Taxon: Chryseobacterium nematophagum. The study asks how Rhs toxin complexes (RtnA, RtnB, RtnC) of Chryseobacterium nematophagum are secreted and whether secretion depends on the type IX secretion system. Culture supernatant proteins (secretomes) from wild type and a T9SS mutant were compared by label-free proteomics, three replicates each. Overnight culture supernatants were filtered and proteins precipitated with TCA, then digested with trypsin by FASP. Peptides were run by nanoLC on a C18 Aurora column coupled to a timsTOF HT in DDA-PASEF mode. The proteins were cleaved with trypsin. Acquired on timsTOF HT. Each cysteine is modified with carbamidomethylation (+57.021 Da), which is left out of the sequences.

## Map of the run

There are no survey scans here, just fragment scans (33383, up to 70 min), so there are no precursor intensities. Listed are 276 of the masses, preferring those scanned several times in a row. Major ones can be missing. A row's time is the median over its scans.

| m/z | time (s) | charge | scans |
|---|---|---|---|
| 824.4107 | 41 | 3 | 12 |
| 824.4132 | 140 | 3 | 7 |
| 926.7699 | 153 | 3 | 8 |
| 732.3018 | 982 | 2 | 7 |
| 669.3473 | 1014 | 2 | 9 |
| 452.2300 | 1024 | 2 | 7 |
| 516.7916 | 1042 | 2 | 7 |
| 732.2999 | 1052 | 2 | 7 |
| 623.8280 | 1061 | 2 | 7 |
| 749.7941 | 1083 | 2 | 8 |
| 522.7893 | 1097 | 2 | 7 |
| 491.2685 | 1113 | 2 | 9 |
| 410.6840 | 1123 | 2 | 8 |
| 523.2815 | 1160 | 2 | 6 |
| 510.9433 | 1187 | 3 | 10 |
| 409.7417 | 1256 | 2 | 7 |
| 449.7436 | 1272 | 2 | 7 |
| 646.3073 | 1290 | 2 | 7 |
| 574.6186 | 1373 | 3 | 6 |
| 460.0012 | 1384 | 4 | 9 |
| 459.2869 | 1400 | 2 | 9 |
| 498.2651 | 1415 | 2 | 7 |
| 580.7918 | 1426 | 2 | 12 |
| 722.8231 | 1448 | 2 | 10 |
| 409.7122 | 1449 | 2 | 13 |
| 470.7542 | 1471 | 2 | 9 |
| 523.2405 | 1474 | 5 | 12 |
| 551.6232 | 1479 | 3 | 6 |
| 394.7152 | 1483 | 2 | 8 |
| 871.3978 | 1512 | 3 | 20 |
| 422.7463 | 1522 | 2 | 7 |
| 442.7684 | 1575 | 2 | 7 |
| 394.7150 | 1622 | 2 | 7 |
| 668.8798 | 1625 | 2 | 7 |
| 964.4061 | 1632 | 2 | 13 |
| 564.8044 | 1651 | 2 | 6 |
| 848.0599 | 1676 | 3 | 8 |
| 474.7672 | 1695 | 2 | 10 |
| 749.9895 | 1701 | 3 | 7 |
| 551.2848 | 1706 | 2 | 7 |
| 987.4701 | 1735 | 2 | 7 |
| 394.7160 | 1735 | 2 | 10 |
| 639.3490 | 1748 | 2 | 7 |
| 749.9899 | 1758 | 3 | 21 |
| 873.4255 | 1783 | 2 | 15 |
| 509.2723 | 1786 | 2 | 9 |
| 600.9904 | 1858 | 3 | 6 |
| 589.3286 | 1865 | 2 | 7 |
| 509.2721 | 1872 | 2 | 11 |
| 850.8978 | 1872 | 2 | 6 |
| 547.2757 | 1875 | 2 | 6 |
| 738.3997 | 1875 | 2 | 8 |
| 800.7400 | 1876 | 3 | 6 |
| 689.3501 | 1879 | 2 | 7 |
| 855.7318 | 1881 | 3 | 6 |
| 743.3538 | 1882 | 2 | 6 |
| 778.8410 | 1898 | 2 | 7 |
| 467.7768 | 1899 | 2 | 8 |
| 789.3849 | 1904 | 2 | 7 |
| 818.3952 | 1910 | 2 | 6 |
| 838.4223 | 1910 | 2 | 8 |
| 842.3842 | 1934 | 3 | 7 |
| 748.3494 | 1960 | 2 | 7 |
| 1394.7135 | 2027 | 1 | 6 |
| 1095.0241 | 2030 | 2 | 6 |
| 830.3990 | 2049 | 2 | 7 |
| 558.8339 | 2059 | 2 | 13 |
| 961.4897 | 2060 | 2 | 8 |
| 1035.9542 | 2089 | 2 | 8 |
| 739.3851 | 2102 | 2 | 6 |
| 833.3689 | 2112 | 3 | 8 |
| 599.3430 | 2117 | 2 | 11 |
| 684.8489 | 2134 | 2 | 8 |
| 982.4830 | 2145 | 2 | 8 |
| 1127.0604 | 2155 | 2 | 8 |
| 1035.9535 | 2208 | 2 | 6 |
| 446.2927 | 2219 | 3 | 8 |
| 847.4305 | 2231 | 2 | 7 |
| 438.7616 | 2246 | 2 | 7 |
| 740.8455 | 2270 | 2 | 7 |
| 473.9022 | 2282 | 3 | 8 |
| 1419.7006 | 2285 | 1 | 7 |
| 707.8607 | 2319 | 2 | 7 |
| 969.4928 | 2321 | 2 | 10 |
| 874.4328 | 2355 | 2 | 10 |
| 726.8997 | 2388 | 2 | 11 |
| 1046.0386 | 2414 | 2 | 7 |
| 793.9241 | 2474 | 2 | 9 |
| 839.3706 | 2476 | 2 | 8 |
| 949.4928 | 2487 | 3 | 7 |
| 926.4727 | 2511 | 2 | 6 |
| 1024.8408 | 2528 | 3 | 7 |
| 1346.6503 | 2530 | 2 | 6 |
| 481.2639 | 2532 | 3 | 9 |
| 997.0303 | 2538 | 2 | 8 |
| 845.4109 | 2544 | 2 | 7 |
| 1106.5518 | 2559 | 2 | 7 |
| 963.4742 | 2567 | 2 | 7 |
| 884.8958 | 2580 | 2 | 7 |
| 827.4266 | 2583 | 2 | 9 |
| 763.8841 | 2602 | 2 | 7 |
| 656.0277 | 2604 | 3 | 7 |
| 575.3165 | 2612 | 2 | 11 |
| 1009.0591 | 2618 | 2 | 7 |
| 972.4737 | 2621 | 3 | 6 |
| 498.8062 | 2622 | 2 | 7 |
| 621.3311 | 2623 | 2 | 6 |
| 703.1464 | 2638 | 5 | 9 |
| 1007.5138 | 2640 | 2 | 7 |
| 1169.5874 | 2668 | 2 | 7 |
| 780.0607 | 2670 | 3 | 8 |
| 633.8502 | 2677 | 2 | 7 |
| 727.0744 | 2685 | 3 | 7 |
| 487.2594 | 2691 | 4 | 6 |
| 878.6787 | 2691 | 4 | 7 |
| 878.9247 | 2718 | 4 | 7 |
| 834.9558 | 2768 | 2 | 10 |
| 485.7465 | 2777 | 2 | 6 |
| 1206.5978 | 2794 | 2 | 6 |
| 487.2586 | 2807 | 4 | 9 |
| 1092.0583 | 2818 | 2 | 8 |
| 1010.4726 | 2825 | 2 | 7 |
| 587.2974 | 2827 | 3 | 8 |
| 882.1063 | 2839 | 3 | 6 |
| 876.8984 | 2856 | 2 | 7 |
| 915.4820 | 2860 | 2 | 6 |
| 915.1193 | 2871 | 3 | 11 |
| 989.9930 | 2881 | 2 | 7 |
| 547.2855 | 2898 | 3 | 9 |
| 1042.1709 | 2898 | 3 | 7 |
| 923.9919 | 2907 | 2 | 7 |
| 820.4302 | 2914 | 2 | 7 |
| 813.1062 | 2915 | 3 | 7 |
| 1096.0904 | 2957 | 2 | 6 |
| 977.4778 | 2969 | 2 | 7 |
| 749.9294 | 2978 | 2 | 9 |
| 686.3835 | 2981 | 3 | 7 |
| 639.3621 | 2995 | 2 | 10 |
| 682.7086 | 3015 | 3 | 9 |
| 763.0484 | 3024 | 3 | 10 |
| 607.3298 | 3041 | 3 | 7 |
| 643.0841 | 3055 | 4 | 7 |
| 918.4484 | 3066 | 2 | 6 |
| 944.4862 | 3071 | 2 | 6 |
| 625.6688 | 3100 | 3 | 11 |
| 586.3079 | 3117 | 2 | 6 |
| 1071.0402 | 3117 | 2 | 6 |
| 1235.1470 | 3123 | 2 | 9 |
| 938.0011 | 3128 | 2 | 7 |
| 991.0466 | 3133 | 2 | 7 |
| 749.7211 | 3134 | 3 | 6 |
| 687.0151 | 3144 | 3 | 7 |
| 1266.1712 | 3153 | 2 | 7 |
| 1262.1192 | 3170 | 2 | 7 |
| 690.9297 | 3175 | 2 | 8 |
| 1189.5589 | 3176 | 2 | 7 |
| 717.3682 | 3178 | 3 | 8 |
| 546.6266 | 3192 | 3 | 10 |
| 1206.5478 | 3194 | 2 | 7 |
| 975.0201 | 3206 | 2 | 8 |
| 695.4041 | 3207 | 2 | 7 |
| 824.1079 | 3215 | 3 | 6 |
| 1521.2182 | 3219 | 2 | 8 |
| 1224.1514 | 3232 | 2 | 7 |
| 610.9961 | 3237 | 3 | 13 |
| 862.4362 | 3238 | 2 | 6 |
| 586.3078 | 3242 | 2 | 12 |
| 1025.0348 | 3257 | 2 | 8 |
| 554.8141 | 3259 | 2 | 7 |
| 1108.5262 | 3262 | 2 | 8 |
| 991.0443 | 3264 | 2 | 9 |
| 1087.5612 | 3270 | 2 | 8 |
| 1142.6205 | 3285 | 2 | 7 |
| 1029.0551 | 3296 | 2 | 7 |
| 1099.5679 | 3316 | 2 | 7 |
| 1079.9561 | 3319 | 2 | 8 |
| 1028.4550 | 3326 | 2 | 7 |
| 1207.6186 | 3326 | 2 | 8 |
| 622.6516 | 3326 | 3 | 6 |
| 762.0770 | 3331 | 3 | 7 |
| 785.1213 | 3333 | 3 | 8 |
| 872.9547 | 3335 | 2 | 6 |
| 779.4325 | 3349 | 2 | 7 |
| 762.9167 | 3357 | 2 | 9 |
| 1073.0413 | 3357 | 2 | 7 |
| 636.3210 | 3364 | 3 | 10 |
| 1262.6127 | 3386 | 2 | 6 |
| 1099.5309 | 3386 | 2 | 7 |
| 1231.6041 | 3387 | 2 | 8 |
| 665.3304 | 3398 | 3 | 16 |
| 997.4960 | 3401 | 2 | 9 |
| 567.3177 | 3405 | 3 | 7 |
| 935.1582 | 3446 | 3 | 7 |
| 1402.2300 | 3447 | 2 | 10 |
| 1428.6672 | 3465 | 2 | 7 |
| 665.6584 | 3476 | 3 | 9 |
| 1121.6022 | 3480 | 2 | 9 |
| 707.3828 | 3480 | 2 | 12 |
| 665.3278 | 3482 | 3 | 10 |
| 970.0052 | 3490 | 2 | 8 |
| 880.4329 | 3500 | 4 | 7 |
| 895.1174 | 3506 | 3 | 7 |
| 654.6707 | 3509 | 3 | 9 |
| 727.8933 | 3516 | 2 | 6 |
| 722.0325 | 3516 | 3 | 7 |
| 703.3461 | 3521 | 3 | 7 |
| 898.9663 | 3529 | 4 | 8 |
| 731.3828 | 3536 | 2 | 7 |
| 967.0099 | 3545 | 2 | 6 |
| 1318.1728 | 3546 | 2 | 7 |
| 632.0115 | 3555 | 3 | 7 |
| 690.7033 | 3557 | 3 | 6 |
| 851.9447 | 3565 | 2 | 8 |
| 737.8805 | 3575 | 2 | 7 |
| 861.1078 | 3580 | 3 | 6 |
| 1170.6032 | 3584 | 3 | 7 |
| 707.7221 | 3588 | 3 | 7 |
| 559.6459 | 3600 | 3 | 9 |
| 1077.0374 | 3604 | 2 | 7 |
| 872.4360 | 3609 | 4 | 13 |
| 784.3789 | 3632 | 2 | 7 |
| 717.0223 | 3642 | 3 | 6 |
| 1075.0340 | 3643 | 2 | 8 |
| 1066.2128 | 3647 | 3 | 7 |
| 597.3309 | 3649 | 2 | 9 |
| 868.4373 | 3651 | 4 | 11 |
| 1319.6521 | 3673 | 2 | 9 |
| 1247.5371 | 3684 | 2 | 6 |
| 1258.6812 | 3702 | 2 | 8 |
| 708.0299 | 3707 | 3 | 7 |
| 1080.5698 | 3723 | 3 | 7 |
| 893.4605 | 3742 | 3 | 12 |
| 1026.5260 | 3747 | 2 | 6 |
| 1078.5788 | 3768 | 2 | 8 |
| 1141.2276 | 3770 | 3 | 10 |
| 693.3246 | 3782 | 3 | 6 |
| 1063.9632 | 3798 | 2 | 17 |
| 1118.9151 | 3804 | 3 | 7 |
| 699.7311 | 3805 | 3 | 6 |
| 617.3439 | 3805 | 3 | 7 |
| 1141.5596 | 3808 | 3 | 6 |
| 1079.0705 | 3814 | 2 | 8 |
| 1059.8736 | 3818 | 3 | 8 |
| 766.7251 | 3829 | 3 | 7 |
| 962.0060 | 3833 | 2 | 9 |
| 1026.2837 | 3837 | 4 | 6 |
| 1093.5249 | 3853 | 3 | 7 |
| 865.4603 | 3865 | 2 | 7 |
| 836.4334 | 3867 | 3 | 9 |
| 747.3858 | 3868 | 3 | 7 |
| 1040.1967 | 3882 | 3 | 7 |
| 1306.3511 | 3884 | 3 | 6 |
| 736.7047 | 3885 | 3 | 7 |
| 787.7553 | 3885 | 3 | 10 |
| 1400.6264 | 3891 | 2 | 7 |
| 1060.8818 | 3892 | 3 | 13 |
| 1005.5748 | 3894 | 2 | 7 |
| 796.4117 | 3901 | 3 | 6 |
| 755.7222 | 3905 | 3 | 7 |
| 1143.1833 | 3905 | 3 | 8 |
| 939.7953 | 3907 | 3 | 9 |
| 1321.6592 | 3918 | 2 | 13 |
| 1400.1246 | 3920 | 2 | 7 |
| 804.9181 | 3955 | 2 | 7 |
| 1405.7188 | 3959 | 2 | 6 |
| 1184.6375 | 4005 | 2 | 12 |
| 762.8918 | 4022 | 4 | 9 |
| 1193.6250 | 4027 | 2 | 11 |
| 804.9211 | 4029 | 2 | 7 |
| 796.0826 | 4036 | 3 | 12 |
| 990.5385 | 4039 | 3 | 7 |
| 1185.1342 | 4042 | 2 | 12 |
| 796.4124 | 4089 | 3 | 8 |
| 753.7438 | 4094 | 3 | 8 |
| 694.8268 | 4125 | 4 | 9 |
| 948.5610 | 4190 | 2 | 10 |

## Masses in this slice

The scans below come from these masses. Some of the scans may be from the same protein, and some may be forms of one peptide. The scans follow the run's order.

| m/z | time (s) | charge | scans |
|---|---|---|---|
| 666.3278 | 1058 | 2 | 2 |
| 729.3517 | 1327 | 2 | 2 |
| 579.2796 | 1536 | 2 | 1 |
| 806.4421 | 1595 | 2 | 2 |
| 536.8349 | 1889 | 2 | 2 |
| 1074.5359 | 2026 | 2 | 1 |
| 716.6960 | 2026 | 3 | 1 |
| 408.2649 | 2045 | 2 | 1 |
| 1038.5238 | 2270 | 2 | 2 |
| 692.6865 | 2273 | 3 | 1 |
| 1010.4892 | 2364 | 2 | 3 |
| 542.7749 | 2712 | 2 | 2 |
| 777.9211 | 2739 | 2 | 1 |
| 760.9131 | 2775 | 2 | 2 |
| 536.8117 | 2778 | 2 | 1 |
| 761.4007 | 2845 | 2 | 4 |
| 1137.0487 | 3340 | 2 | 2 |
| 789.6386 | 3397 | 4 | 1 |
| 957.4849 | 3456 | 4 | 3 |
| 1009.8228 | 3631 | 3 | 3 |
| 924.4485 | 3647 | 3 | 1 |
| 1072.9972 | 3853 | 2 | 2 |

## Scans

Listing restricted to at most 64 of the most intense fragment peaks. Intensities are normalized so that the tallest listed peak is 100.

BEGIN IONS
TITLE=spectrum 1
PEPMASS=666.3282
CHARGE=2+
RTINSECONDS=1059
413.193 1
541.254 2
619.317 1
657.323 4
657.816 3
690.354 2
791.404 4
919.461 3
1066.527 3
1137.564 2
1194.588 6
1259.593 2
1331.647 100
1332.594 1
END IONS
First choice: HGAFQTAQNTTR
How sure: near certain
Protein: Uncharacterized protein (D1632_01845, A0A3M7LGN3)
Fragment ions:
619.317	y5
690.354	y6
791.404	y7
919.461	y8
1066.527	y9
1137.564	y10
1194.588	y11
413.193	b4
541.254	b5
657.323	p-H2O^2
657.816	p-NH3^2
1331.647	p

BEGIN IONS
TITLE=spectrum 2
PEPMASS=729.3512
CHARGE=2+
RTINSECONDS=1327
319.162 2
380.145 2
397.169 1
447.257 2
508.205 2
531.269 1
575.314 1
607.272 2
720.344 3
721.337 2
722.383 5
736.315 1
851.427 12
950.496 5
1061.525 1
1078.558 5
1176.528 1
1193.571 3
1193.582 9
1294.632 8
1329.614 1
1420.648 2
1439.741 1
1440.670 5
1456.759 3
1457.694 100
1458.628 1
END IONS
First choice: YTDQVEFQKGDK
How sure: near certain
Protein: Uncharacterized protein (D1632_00015, A0A3M7LF57)
Fragment ions:
319.162	y3
447.257	y4
575.314	y5
722.383	y6
851.427	y7
950.496	y8
1078.558	y9
1193.582	y10
1294.632	y11
380.145	b3
508.205	b4
607.272	b5
736.315	b6
1061.525	y9-NH3
531.269	y9-NH3^2
720.344	p-H2O^2
1457.694	p

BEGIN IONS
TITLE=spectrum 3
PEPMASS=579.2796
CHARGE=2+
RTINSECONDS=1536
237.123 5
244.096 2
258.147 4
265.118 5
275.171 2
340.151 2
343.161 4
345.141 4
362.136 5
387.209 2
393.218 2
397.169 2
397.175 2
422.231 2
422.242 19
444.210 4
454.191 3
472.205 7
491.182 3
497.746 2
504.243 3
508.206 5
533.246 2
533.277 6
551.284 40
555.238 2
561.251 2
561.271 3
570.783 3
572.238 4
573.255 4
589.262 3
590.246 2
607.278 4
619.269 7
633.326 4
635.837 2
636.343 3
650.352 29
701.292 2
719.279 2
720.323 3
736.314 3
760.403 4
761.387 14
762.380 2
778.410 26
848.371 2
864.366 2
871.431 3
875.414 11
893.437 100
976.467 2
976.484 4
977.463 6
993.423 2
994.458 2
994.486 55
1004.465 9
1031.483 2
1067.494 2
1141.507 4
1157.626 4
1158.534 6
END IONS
Relative to scan 2, this peptide measures about 300.14 Da lighter. Recurring here: scan 2's b4, b5 and b6. Moved by the same mass: scan 2's y5 to 275.171 (y2 here), y6 to 422.242 (y3 here), y7 to 551.284 (y4 here), y8 to 650.352 (y5 here), y9 to 778.410 (y6 here).
First choice: YTDQVEFQK
How sure: near certain
Protein: Uncharacterized protein (D1632_00015, A0A3M7LF57)
Fragment ions:
275.171	y2
422.242	y3
551.284	y4
650.352	y5
778.410	y6
893.437	y7
994.486	y8
497.746	y8^2
265.118	b2
508.206	b4
607.278	b5
736.314	b6
258.147	y2-NH3
533.277	y4-H2O
633.326	y5-NH3
760.403	y6-H2O
761.387	y6-NH3
976.467	y8-H2O
977.463	y8-NH3
362.136	b3-H2O
491.182	b4-NH3
589.262	b5-H2O
590.246	b5-NH3
993.423	b8-H2O
237.123	a2
343.161	int(DQV)
345.141	int(TDQ)
444.210	int(TDQV)
472.205	int(DQVE)
504.243	int(QVEF)

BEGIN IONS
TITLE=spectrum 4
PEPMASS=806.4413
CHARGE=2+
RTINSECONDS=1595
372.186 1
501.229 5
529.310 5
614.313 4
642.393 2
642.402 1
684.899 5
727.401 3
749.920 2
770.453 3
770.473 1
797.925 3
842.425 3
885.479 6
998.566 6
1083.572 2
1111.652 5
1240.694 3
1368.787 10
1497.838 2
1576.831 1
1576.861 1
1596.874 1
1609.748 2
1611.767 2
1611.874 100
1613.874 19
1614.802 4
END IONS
First choice: NQ[Deamidated]KEIIDQIPEKR
How sure: likely
Other possibilities: N[Deamidated]QKEIIDQIPEKR, long shot
Protein: Uncharacterized protein (D1632_00015, A0A3M7LF57)
Fragment ions under the best match:
529.310	y4
642.393	y5
770.453	y6
885.479	y7
998.566	y8
1111.652	y9
1240.694	y10
1368.787	y11
684.899	y11^2
1497.838	y12
372.186	b3
501.229	b4
614.313	b5
727.401	b6
842.425	b7
1083.572	b9
797.925	p-NH3^2
1611.874	p

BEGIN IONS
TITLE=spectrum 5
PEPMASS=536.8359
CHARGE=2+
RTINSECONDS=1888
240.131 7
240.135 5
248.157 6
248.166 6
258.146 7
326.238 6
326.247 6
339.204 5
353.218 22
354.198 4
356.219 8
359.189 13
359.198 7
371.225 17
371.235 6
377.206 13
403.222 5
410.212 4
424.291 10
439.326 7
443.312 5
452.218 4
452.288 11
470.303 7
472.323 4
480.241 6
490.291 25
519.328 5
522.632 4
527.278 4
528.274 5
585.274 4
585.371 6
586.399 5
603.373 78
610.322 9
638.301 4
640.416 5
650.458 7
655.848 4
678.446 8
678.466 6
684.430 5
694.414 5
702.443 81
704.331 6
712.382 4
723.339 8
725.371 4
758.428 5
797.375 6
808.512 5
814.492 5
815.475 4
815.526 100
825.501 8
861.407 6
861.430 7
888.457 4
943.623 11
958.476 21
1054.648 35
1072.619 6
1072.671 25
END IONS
First choice: EKLVLLETK
How sure: near certain
Protein: Uncharacterized protein (D1632_00015, A0A3M7LF57)
Fragment ions:
248.157	y2
377.206	y3
490.291	y4
603.373	y5
702.443	y6
815.526	y7
943.623	y8
258.146	b2
371.225	b3
470.303	b4
825.501	b7
359.189	y3-H2O
585.371	y5-H2O
684.430	y6-H2O
240.135	b2-H2O
353.218	b3-H2O
354.198	b3-NH3
452.288	b4-H2O
678.446	b6-H2O
1072.671	p
326.247	int(LVL)
356.219	int(LLE)

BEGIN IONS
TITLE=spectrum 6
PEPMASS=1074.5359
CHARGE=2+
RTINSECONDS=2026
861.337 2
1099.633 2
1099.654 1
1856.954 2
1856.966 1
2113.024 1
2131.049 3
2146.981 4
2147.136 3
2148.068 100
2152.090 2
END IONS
First choice: YQYENYSTPNSATQLLKK
How sure: toss-up
Protein: Beta-lactamase (bla-A, A0A3M7L7C7), if the peptide is right
Fragment ions:
1099.654	y10
1856.954	y16
861.337	b6
2148.068	p

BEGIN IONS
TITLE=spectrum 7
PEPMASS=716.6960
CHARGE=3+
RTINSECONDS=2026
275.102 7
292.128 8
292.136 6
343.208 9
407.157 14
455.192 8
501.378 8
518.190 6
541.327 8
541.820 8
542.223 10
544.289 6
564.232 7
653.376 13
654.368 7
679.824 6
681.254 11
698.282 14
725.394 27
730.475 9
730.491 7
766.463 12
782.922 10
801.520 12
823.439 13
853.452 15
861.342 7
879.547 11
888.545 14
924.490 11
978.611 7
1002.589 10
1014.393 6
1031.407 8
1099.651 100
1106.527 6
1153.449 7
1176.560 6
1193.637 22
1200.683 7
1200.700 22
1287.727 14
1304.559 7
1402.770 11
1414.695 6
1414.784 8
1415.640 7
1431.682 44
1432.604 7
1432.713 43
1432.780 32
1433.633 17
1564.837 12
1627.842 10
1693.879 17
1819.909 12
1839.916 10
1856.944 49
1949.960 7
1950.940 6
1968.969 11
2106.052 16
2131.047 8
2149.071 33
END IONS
First choice: YQYENYSTPNSATQLLKK
How sure: near certain
Protein: Beta-lactamase (bla-A, A0A3M7L7C7)
Fragment ions:
501.378	y4
730.475	y6
801.520	y7
888.545	y8
1002.589	y9
1099.651	y10
1200.700	y11
1287.727	y12
1564.837	y14
782.922	y14^2
1693.879	y15
1856.944	y16
292.128	b2
455.192	b3
698.282	b5
861.342	b6
541.327	y10-H2O^2
541.820	y10-NH3^2
1432.780	y13-H2O
1839.916	y16-NH3
275.102	b2-NH3
681.254	b5-NH3
1031.407	b8-H2O
407.157	int(YEN)

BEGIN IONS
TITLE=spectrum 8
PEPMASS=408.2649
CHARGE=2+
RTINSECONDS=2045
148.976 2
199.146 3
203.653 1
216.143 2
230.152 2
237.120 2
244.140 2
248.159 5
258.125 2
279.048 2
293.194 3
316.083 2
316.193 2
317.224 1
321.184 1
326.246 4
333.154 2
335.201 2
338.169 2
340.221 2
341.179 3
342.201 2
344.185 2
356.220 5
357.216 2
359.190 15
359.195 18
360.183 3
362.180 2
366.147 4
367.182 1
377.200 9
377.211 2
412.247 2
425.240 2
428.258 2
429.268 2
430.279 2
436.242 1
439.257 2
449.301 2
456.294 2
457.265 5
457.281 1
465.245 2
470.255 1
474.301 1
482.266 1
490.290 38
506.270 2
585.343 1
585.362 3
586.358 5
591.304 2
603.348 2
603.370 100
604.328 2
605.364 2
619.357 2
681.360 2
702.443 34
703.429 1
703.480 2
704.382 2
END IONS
Against scan 5, the neutral mass is about 257.14 Da lighter. The peaks in common include that scan's y2, y3, y4, y5 and y6.
First choice: LVLLETK
How sure: near certain
Protein: Uncharacterized protein (D1632_00015, A0A3M7LF57)
Fragment ions:
248.159	y2
377.200	y3
490.290	y4
603.370	y5
702.443	y6
326.246	b3
230.152	y2-H2O
359.195	y3-H2O
360.183	y3-NH3
585.362	y5-H2O
356.220	int(LLE)
457.265	int(LLET)

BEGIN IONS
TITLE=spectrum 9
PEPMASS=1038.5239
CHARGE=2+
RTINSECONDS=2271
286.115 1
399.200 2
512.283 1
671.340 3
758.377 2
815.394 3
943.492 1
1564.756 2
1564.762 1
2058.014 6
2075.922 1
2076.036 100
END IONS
First choice: NNGLLTYDEIKGSPYYTK
How sure: very likely
Protein: Uncharacterized protein (D1632_00015, A0A3M7LF57)
Fragment ions:
671.340	y5
758.377	y6
815.394	y7
943.492	y8
1564.756	y13
286.115	b3
399.200	b4
512.283	b5
2076.036	p

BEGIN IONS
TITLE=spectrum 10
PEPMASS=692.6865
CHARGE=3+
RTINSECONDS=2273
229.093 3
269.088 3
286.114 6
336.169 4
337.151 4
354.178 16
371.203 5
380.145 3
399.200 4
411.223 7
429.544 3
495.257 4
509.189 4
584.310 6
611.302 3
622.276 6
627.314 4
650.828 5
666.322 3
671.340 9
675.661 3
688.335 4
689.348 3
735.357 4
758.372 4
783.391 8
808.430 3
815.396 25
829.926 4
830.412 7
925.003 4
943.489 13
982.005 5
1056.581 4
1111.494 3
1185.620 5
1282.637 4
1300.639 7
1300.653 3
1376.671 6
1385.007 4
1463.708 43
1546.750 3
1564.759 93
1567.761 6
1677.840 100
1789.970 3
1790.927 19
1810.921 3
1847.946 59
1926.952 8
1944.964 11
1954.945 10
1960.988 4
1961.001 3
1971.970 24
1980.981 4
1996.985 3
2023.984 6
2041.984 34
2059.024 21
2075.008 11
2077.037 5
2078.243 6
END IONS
Same neutral mass as scan 9, at another charge and at about the same time. Recurring here: that scan's b3, b4, y5, y6, y7, y8 and y13.
First choice: NNGLLTYDEIKGSPYYTK
How sure: near certain
Protein: Uncharacterized protein (D1632_00015, A0A3M7LF57)
Fragment ions:
411.223	y3
671.340	y5
758.372	y6
815.396	y7
943.489	y8
1056.581	y9
1185.620	y10
1300.639	y11
650.828	y11^2
1463.708	y12
1564.759	y13
1677.840	y14
1790.927	y15
1847.946	y16
229.093	b2
286.114	b3
399.200	b4
584.310	y10-H2O^2
1282.637	y11-H2O
1546.750	y13-H2O
830.412	y14-H2O^2
1944.964	y17-NH3
269.088	b3-NH3
495.257	b5-NH3
1300.653	b12-H2O
371.203	a4
380.145	int(TYD)
509.189	int(TYDE)

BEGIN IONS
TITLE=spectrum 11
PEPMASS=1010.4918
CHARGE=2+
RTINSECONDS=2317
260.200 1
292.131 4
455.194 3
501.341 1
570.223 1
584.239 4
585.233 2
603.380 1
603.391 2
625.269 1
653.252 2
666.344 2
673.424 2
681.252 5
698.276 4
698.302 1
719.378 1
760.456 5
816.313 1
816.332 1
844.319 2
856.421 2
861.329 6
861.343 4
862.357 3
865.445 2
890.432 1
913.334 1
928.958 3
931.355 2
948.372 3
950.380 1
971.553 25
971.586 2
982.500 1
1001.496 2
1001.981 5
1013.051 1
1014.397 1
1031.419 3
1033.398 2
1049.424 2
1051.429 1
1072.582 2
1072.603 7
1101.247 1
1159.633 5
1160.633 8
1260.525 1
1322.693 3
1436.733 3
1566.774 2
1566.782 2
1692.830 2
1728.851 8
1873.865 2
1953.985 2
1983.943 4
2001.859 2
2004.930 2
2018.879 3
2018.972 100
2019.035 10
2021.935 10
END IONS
Relative to scan 7, this peptide measures about 128.10 Da lighter. The peaks in common include scan 7's b2, b3, b5 and b6. Moved by the same mass: scan 7's y7 to 673.424 (y6 here), y8 to 760.456 (y7 here), y10 to 971.553 (y9 here), y11 to 1072.603 (y10 here), y12 to 1159.633 (y11 here).
First choice: YQYENYSTPNSATQLLK
How sure: near certain
Protein: Beta-lactamase (bla-A, A0A3M7L7C7)
Fragment ions:
260.200	y2
501.341	y4
673.424	y6
760.456	y7
971.553	y9
1072.603	y10
1159.633	y11
1322.693	y12
1436.733	y13
1728.851	y15
928.958	y16^2
292.131	b2
455.194	b3
584.239	b4
698.276	b5
861.343	b6
948.372	b7
1049.424	b8
1260.525	b10
1873.865	b16
856.421	y15-NH3^2
681.252	b5-NH3
844.319	b6-NH3
931.355	b7-NH3
1031.419	b8-H2O
1001.496	p-H2O^2
1001.981	p-NH3^2
570.223	int(YENY)

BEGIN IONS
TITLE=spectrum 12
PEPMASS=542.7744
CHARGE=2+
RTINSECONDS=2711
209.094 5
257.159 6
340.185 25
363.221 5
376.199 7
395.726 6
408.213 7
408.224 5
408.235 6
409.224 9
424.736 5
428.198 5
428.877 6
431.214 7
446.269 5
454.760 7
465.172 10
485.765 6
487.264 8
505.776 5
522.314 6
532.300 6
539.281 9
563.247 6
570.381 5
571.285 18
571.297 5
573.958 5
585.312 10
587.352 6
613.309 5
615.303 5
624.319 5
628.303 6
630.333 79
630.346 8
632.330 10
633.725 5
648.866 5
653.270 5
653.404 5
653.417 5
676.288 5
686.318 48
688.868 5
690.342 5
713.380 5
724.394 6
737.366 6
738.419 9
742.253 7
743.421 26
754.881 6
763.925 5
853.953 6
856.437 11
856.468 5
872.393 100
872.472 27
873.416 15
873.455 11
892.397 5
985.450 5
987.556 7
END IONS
First choice: VIWDYFNK
How sure: very likely
Protein: Beta-lactamase (bla-A, A0A3M7L7C7)
Fragment ions:
408.224	y3
571.285	y4
686.318	y5
872.393	y6

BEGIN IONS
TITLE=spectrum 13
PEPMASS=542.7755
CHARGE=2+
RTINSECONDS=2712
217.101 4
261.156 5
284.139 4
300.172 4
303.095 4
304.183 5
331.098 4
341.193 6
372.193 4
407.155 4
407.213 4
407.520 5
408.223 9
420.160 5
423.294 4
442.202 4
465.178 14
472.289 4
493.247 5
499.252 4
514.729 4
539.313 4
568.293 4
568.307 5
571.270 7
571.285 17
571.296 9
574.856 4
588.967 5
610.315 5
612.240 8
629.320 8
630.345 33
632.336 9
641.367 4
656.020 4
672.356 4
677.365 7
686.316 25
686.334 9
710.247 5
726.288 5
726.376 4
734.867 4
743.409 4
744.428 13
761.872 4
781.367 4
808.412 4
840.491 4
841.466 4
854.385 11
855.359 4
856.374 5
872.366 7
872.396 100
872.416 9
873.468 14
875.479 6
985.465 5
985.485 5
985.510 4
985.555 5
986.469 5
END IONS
Same precursor as scan 12 and at about the same time. Shared peaks include scan 12's y3, y4, y5 and y6.
First choice: VIWDYFNK
How sure: near certain
Protein: Beta-lactamase (bla-A, A0A3M7L7C7)
Fragment ions:
261.156	y2
408.223	y3
571.285	y4
686.316	y5
872.396	y6
985.485	y7
493.247	y7^2
854.385	y6-H2O
855.359	y6-NH3
465.178	int(WDY)

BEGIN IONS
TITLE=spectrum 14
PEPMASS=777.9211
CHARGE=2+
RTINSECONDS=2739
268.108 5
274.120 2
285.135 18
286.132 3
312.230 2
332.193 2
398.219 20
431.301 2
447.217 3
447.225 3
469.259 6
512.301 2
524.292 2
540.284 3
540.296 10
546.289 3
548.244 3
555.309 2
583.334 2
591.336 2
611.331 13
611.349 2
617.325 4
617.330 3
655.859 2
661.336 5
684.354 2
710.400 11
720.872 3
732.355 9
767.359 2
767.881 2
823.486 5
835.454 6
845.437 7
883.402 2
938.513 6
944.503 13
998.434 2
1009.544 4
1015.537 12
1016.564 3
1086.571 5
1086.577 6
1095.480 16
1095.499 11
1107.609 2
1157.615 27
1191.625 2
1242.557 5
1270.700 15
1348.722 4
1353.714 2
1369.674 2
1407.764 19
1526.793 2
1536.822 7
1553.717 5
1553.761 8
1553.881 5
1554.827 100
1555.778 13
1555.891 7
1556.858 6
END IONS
First choice: FHIAAAVLDAVDQGK
How sure: near certain
Protein: Beta-lactamase (bla-A, A0A3M7L7C7)
Fragment ions:
332.193	y3
447.217	y4
546.289	y5
617.325	y6
732.355	y7
845.437	y8
944.503	y9
1015.537	y10
1086.577	y11
1157.615	y12
1270.700	y13
1407.764	y14
285.135	b2
398.219	b3
469.259	b4
540.296	b5
611.331	b6
710.400	b7
823.486	b8
938.513	b9
1009.544	b10
512.301	a5
583.334	a6
1554.827	p

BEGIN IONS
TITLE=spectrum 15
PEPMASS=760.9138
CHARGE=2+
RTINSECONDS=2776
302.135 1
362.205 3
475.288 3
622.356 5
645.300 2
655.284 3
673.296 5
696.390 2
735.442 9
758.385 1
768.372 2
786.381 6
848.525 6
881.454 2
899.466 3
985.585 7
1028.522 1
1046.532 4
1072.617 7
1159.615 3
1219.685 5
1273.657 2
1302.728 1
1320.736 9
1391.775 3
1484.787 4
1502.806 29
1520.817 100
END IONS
First choice: EATFSHILFLNTK
How sure: near certain
Protein: Uncharacterized protein (D1632_00015, A0A3M7LF57)
Fragment ions:
362.205	y3
475.288	y4
622.356	y5
735.442	y6
848.525	y7
985.585	y8
1072.617	y9
1219.685	y10
1320.736	y11
1391.775	y12
696.390	y12^2
302.135	b3
673.296	b6
786.381	b7
899.466	b8
1046.532	b9
1159.615	b10
1273.657	b11
1302.728	y11-H2O
655.284	b6-H2O
768.372	b7-H2O
881.454	b8-H2O
1028.522	b9-H2O
645.300	a6
758.385	a7
1520.817	p

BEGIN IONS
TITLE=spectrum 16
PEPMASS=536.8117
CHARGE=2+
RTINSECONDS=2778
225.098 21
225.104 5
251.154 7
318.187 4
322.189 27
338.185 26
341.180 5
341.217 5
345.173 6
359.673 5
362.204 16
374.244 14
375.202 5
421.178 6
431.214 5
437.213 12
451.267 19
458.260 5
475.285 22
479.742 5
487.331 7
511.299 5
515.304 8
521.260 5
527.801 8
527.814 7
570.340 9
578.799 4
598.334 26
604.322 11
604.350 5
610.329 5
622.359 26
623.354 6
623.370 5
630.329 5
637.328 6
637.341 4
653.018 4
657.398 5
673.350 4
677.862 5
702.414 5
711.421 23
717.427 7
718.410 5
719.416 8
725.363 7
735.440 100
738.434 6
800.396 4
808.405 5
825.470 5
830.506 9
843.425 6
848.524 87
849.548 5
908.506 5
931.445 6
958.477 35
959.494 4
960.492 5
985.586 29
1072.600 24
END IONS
Relative to scan 15, the neutral mass is about 448.20 Da lighter. The peaks in common include that scan's y3, y4, y5, y6, y7 and y8. Moved by the same mass: that scan's b6 to 225.098 (b2 here), b7 to 338.185 (b3 here), b8 to 451.267 (b4 here), b9 to 598.334 (b5 here), b10 to 711.421 (b6 here).
First choice: SHILFLNTK
How sure: near certain
Protein: Uncharacterized protein (D1632_00015, A0A3M7LF57)
Fragment ions:
362.204	y3
475.285	y4
622.359	y5
735.440	y6
848.524	y7
985.586	y8
225.098	b2
338.185	b3
451.267	b4
598.334	b5
711.421	b6
825.470	b7
345.173	y3-NH3
458.260	y4-NH3
604.350	y5-H2O
717.427	y6-H2O
718.410	y6-NH3
830.506	y7-H2O
908.506	b8-H2O
570.340	a5
527.801	p-H2O^2
374.244	int(ILF)
375.202	int(FLN)
487.331	int(ILFL)

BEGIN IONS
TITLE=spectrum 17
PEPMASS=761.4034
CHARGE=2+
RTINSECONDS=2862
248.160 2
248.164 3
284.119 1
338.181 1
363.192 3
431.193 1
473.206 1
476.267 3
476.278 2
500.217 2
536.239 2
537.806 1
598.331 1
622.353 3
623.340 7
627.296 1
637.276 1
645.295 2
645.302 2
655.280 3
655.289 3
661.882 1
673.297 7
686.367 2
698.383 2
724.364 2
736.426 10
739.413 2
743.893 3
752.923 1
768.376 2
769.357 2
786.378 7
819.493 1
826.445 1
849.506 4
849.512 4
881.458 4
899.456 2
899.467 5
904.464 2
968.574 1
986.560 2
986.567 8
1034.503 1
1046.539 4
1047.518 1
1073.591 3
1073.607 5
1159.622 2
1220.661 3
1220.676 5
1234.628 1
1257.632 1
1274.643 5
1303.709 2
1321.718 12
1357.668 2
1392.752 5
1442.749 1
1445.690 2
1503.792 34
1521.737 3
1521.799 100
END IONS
Against scan 15, the neutral mass is about 0.98 Da heavier. The peaks in common include that scan's b6, b7, b8, b9 and b10. Shifted by that mass: that scan's b11 to 1274.643, y3 to 363.192, y4 to 476.267, y5 to 623.340, y6 to 736.426.
First choice: EATFSHILFLN[Deamidated]TK
How sure: near certain
Protein: Uncharacterized protein (D1632_00015, A0A3M7LF57)
Fragment ions:
248.160	y2
363.192	y3
476.267	y4
623.340	y5
736.426	y6
849.506	y7
986.567	y8
1073.607	y9
1220.661	y10
1321.718	y11
1392.752	y12
536.239	b5
673.297	b6
786.378	b7
899.467	b8
1046.539	b9
1159.622	b10
1274.643	b11
968.574	y8-H2O
1303.709	y11-H2O
284.119	b3-H2O
431.193	b4-H2O
655.280	b6-H2O
768.376	b7-H2O
881.458	b8-H2O
1257.632	b11-NH3
1357.668	b12-H2O
645.302	a6
1521.799	p
338.181	int(SHI)

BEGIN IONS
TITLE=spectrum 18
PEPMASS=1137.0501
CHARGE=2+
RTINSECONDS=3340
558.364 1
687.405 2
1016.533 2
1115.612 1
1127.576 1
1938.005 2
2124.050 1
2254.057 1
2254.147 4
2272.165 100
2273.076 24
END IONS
First choice: DDNAGYFFEVVGGTYSLYKK
How sure: toss-up
Protein: Uncharacterized protein (D1632_00015, A0A3M7LF57), if the peptide is right
Fragment ions:
1016.533	y9
1115.612	y10
2273.076	p

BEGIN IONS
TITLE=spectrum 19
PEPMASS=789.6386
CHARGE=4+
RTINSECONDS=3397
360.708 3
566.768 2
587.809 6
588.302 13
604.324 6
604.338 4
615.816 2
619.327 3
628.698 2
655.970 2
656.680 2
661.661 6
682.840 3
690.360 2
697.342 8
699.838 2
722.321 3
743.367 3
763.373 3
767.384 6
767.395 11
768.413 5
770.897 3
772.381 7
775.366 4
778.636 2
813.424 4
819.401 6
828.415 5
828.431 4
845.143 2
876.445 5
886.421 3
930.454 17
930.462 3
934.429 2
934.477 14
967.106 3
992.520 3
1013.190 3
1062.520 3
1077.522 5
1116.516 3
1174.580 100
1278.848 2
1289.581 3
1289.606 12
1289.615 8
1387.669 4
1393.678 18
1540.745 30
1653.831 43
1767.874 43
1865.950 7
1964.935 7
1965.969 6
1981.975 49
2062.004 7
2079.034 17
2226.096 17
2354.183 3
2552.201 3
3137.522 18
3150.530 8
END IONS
First choice: KAANSFAEDKPAYFLNVDPFYYIQTDK
How sure: near certain
Protein: Uncharacterized protein (D1632_00015, A0A3M7LF57)
Fragment ions:
604.324	y5
767.395	y6
930.454	y7
1077.522	y8
1174.580	y9
1289.606	y10
619.327	b6
690.360	b7
819.401	b8
934.429	b9
1062.520	b10
615.816	b12^2
1393.678	b13
697.342	b13^2
1540.745	b14
1653.831	b15
1767.874	b16
1981.975	b18
2079.034	b19
2226.096	b20
2552.201	b22
1964.935	b18-NH3
2062.004	b19-NH3

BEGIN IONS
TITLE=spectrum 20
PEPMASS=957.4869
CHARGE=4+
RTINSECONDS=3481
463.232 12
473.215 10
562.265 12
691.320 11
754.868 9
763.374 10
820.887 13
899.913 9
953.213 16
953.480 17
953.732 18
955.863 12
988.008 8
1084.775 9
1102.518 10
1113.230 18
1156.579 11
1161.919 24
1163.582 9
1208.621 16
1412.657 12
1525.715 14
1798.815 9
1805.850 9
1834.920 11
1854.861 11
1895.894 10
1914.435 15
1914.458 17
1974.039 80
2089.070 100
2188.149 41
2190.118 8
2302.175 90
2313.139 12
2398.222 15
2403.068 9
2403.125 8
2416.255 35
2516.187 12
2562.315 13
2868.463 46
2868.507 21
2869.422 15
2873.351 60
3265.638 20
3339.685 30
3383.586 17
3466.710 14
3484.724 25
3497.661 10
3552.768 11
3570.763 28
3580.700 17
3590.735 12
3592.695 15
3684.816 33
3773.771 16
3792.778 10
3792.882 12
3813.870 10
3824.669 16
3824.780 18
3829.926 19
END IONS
First choice: AANSFAEDKPAYFLNVDPFYYIQTDKGFIKEPK
How sure: very likely
Protein: Uncharacterized protein (D1632_00015, A0A3M7LF57)
Fragment ions:
1974.039	y16
2089.070	y17
2188.149	y18
2302.175	y19
2562.315	y21
3265.638	y27
1161.919	y29^3
3570.763	y30
3684.816	y31
562.265	b6
1102.518	b11
1412.657	b13
1525.715	b14
763.374	b14^2
2398.222	y20-NH3
3466.710	y29-NH3
3552.768	y30-H2O
473.215	b5-H2O
754.868	b14-NH3^2
953.213	p-NH3^4

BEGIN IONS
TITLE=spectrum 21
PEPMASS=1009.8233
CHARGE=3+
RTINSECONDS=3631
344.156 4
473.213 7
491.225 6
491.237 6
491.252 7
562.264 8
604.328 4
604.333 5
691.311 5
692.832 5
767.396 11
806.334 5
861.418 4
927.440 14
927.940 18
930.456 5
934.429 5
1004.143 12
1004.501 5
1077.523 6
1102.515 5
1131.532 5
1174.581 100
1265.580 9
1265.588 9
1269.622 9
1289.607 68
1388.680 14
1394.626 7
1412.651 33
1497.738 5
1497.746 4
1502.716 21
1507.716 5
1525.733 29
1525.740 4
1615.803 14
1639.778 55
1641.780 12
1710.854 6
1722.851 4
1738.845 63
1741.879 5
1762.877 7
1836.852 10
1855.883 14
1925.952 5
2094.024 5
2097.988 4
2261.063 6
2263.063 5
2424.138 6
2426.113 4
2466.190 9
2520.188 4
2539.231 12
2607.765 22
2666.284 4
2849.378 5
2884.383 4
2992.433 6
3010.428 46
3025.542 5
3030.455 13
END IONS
Against scan 19, this peptide measures about 128.08 Da lighter. The peaks in common include that scan's y5, y6, y7, y8, y9 and y10. Moved by the same mass: scan 19's b8 to 691.311 (b7 here), b9 to 806.334 (b8 here), b10 to 934.429 (b9 here), b13 to 1265.580 (b12 here), b14 to 1412.651 (b13 here).
First choice: AANSFAEDKPAYFLNVDPFYYIQTDK
How sure: near certain
Protein: Uncharacterized protein (D1632_00015, A0A3M7LF57)
Fragment ions:
491.252	y4
604.328	y5
767.396	y6
930.456	y7
1077.523	y8
1174.581	y9
1289.607	y10
1388.680	y11
1502.716	y12
1615.803	y13
1762.877	y14
1925.952	y15
2094.024	y17
2466.190	y20
344.156	b4
491.225	b5
562.264	b6
691.311	b7
806.334	b8
934.429	b9
1102.515	b11
1265.580	b12
1412.651	b13
1525.733	b14
1639.778	b15
1738.845	b16
927.440	b17^2
2097.988	b19
2261.063	b20
2424.138	b21
2666.284	y22-H2O
473.213	b5-H2O
1394.626	b13-H2O
1507.716	b14-H2O
861.418	b16-NH3^2
1836.852	b17-NH3
2520.188	b22-NH3
1497.738	a14
1710.854	a16
1004.143	p-NH3^3
927.940	b17^2 isotope

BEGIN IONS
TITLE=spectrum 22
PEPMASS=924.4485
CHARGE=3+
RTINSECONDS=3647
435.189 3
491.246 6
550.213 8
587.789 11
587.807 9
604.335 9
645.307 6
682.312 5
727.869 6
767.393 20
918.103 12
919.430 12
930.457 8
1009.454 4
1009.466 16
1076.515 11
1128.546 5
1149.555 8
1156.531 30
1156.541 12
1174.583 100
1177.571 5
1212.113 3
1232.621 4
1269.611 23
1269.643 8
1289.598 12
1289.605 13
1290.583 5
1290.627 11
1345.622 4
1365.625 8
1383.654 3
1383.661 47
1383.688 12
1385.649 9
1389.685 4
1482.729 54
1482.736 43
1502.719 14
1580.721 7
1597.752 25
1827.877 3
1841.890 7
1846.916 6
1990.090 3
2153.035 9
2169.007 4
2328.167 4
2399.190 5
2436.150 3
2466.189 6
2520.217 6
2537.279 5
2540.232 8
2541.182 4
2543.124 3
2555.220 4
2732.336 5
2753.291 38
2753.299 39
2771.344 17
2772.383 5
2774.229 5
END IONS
Compared with scan 21, the neutral mass is about 256.12 Da lighter. Shared peaks include scan 21's y4, y5, y6, y7, y9, y10, y12 and y20. Shifted by that mass: that scan's b7 to 435.189 (b4 here), b8 to 550.213 (b5 here), b12 to 1009.466 (b9 here), b13 to 1156.531 (b10 here), b14 to 1269.611 (b11 here).
First choice: SFAEDKPAYFLNVDPFYYIQTDK
How sure: near certain
Protein: Uncharacterized protein (D1632_00015, A0A3M7LF57)
Fragment ions:
491.246	y4
604.335	y5
767.393	y6
930.457	y7
1174.583	y9
587.789	y9^2
1289.605	y10
645.307	y10^2
1502.719	y12
2466.189	y20
435.189	b4
550.213	b5
1009.466	b9
1156.531	b10
1269.611	b11
1383.661	b12
1482.729	b13
1597.752	b14
1841.890	b16
2520.217	y21-NH3
1580.721	b14-NH3
2771.344	p

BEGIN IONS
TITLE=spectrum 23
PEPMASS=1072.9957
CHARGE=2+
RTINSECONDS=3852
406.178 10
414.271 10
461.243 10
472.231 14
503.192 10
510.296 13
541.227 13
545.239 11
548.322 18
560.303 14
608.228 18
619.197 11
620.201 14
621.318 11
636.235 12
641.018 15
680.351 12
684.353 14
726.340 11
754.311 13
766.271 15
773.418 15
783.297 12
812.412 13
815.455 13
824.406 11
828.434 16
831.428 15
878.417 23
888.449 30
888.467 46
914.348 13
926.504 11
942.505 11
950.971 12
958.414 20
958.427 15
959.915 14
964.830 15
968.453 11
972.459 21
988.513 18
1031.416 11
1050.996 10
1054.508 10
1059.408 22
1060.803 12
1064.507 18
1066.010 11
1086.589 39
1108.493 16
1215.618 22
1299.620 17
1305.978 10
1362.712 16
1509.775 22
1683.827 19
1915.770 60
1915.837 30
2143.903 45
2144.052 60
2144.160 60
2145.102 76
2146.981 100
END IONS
First choice: DDNAGYFFEVVGGTYSLYK
How sure: very likely
Protein: Uncharacterized protein (D1632_00015, A0A3M7LF57)
Fragment ions:
510.296	y4
831.428	y7
888.449	y8
1086.589	y10
1215.618	y11
1362.712	y12
1509.775	y13
636.235	b6
783.297	b7
1059.408	b9
619.197	b6-NH3
766.271	b7-NH3
1031.416	a9

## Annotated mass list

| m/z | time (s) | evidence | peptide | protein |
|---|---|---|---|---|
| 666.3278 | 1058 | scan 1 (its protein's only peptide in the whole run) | HGAFQTAQNTTR | Uncharacterized protein (A0A3M7LGN3) (rests on one peptide) |
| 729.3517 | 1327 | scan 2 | YTDQVEFQKGDK | Uncharacterized protein (A0A3M7LF57) |
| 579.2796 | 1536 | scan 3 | YTDQVEFQK | Uncharacterized protein (A0A3M7LF57) |
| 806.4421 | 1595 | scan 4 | NQ[Deamidated]KEIIDQIPEKR (site uncertain) | Uncharacterized protein (A0A3M7LF57) |
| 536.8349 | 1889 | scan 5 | EKLVLLETK | Uncharacterized protein (A0A3M7LF57) |
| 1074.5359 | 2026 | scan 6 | YQYENYSTPNSATQLLKK (uncertain) | bla-A, if the peptide is right |
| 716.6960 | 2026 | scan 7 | YQYENYSTPNSATQLLKK | bla-A |
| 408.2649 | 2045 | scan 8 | LVLLETK | Uncharacterized protein (A0A3M7LF57) |
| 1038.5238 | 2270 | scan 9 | NNGLLTYDEIKGSPYYTK | Uncharacterized protein (A0A3M7LF57) |
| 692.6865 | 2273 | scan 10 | NNGLLTYDEIKGSPYYTK | Uncharacterized protein (A0A3M7LF57) |
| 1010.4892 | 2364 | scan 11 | YQYENYSTPNSATQLLK | bla-A |
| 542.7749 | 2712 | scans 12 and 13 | VIWDYFNK | bla-A |
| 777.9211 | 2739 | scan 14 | FHIAAAVLDAVDQGK | bla-A |
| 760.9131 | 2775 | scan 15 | EATFSHILFLNTK | Uncharacterized protein (A0A3M7LF57) |
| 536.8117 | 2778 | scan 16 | SHILFLNTK | Uncharacterized protein (A0A3M7LF57) |
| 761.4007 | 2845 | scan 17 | EATFSHILFLN[Deamidated]TK | Uncharacterized protein (A0A3M7LF57) |
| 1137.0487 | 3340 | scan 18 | DDNAGYFFEVVGGTYSLYKK (uncertain) | Uncharacterized protein (A0A3M7LF57), if the peptide is right |
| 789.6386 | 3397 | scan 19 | KAANSFAEDKPAYFLNVDPFYYIQTDK | Uncharacterized protein (A0A3M7LF57) |
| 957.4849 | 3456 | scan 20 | AANSFAEDKPAYFLNVDPFYYIQTDKGFIKEPK | Uncharacterized protein (A0A3M7LF57) |
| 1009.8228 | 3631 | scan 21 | AANSFAEDKPAYFLNVDPFYYIQTDK | Uncharacterized protein (A0A3M7LF57) |
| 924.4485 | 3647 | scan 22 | SFAEDKPAYFLNVDPFYYIQTDK | Uncharacterized protein (A0A3M7LF57) |
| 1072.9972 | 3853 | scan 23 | DDNAGYFFEVVGGTYSLYK | Uncharacterized protein (A0A3M7LF57) |

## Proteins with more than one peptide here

- Scans 2, 3, 4, 5, 8, 9, 10, 15, 16, 17, 19, 20, 21, 22 and 23: 13 peptides of Uncharacterized protein (D1632_00015, A0A3M7LF57). These scans cover residues 47-64, 85-96, 103-143 and 154-200 of its 230 residues. Scan 18 may belong here too.
- Scans 7, 11, 12, 13 and 14: 4 peptides of Beta-lactamase (bla-A, A0A3M7L7C7). These scans cover residues 66-80, 171-188 and 285-292 of its 292 residues. Scan 6 may belong here too.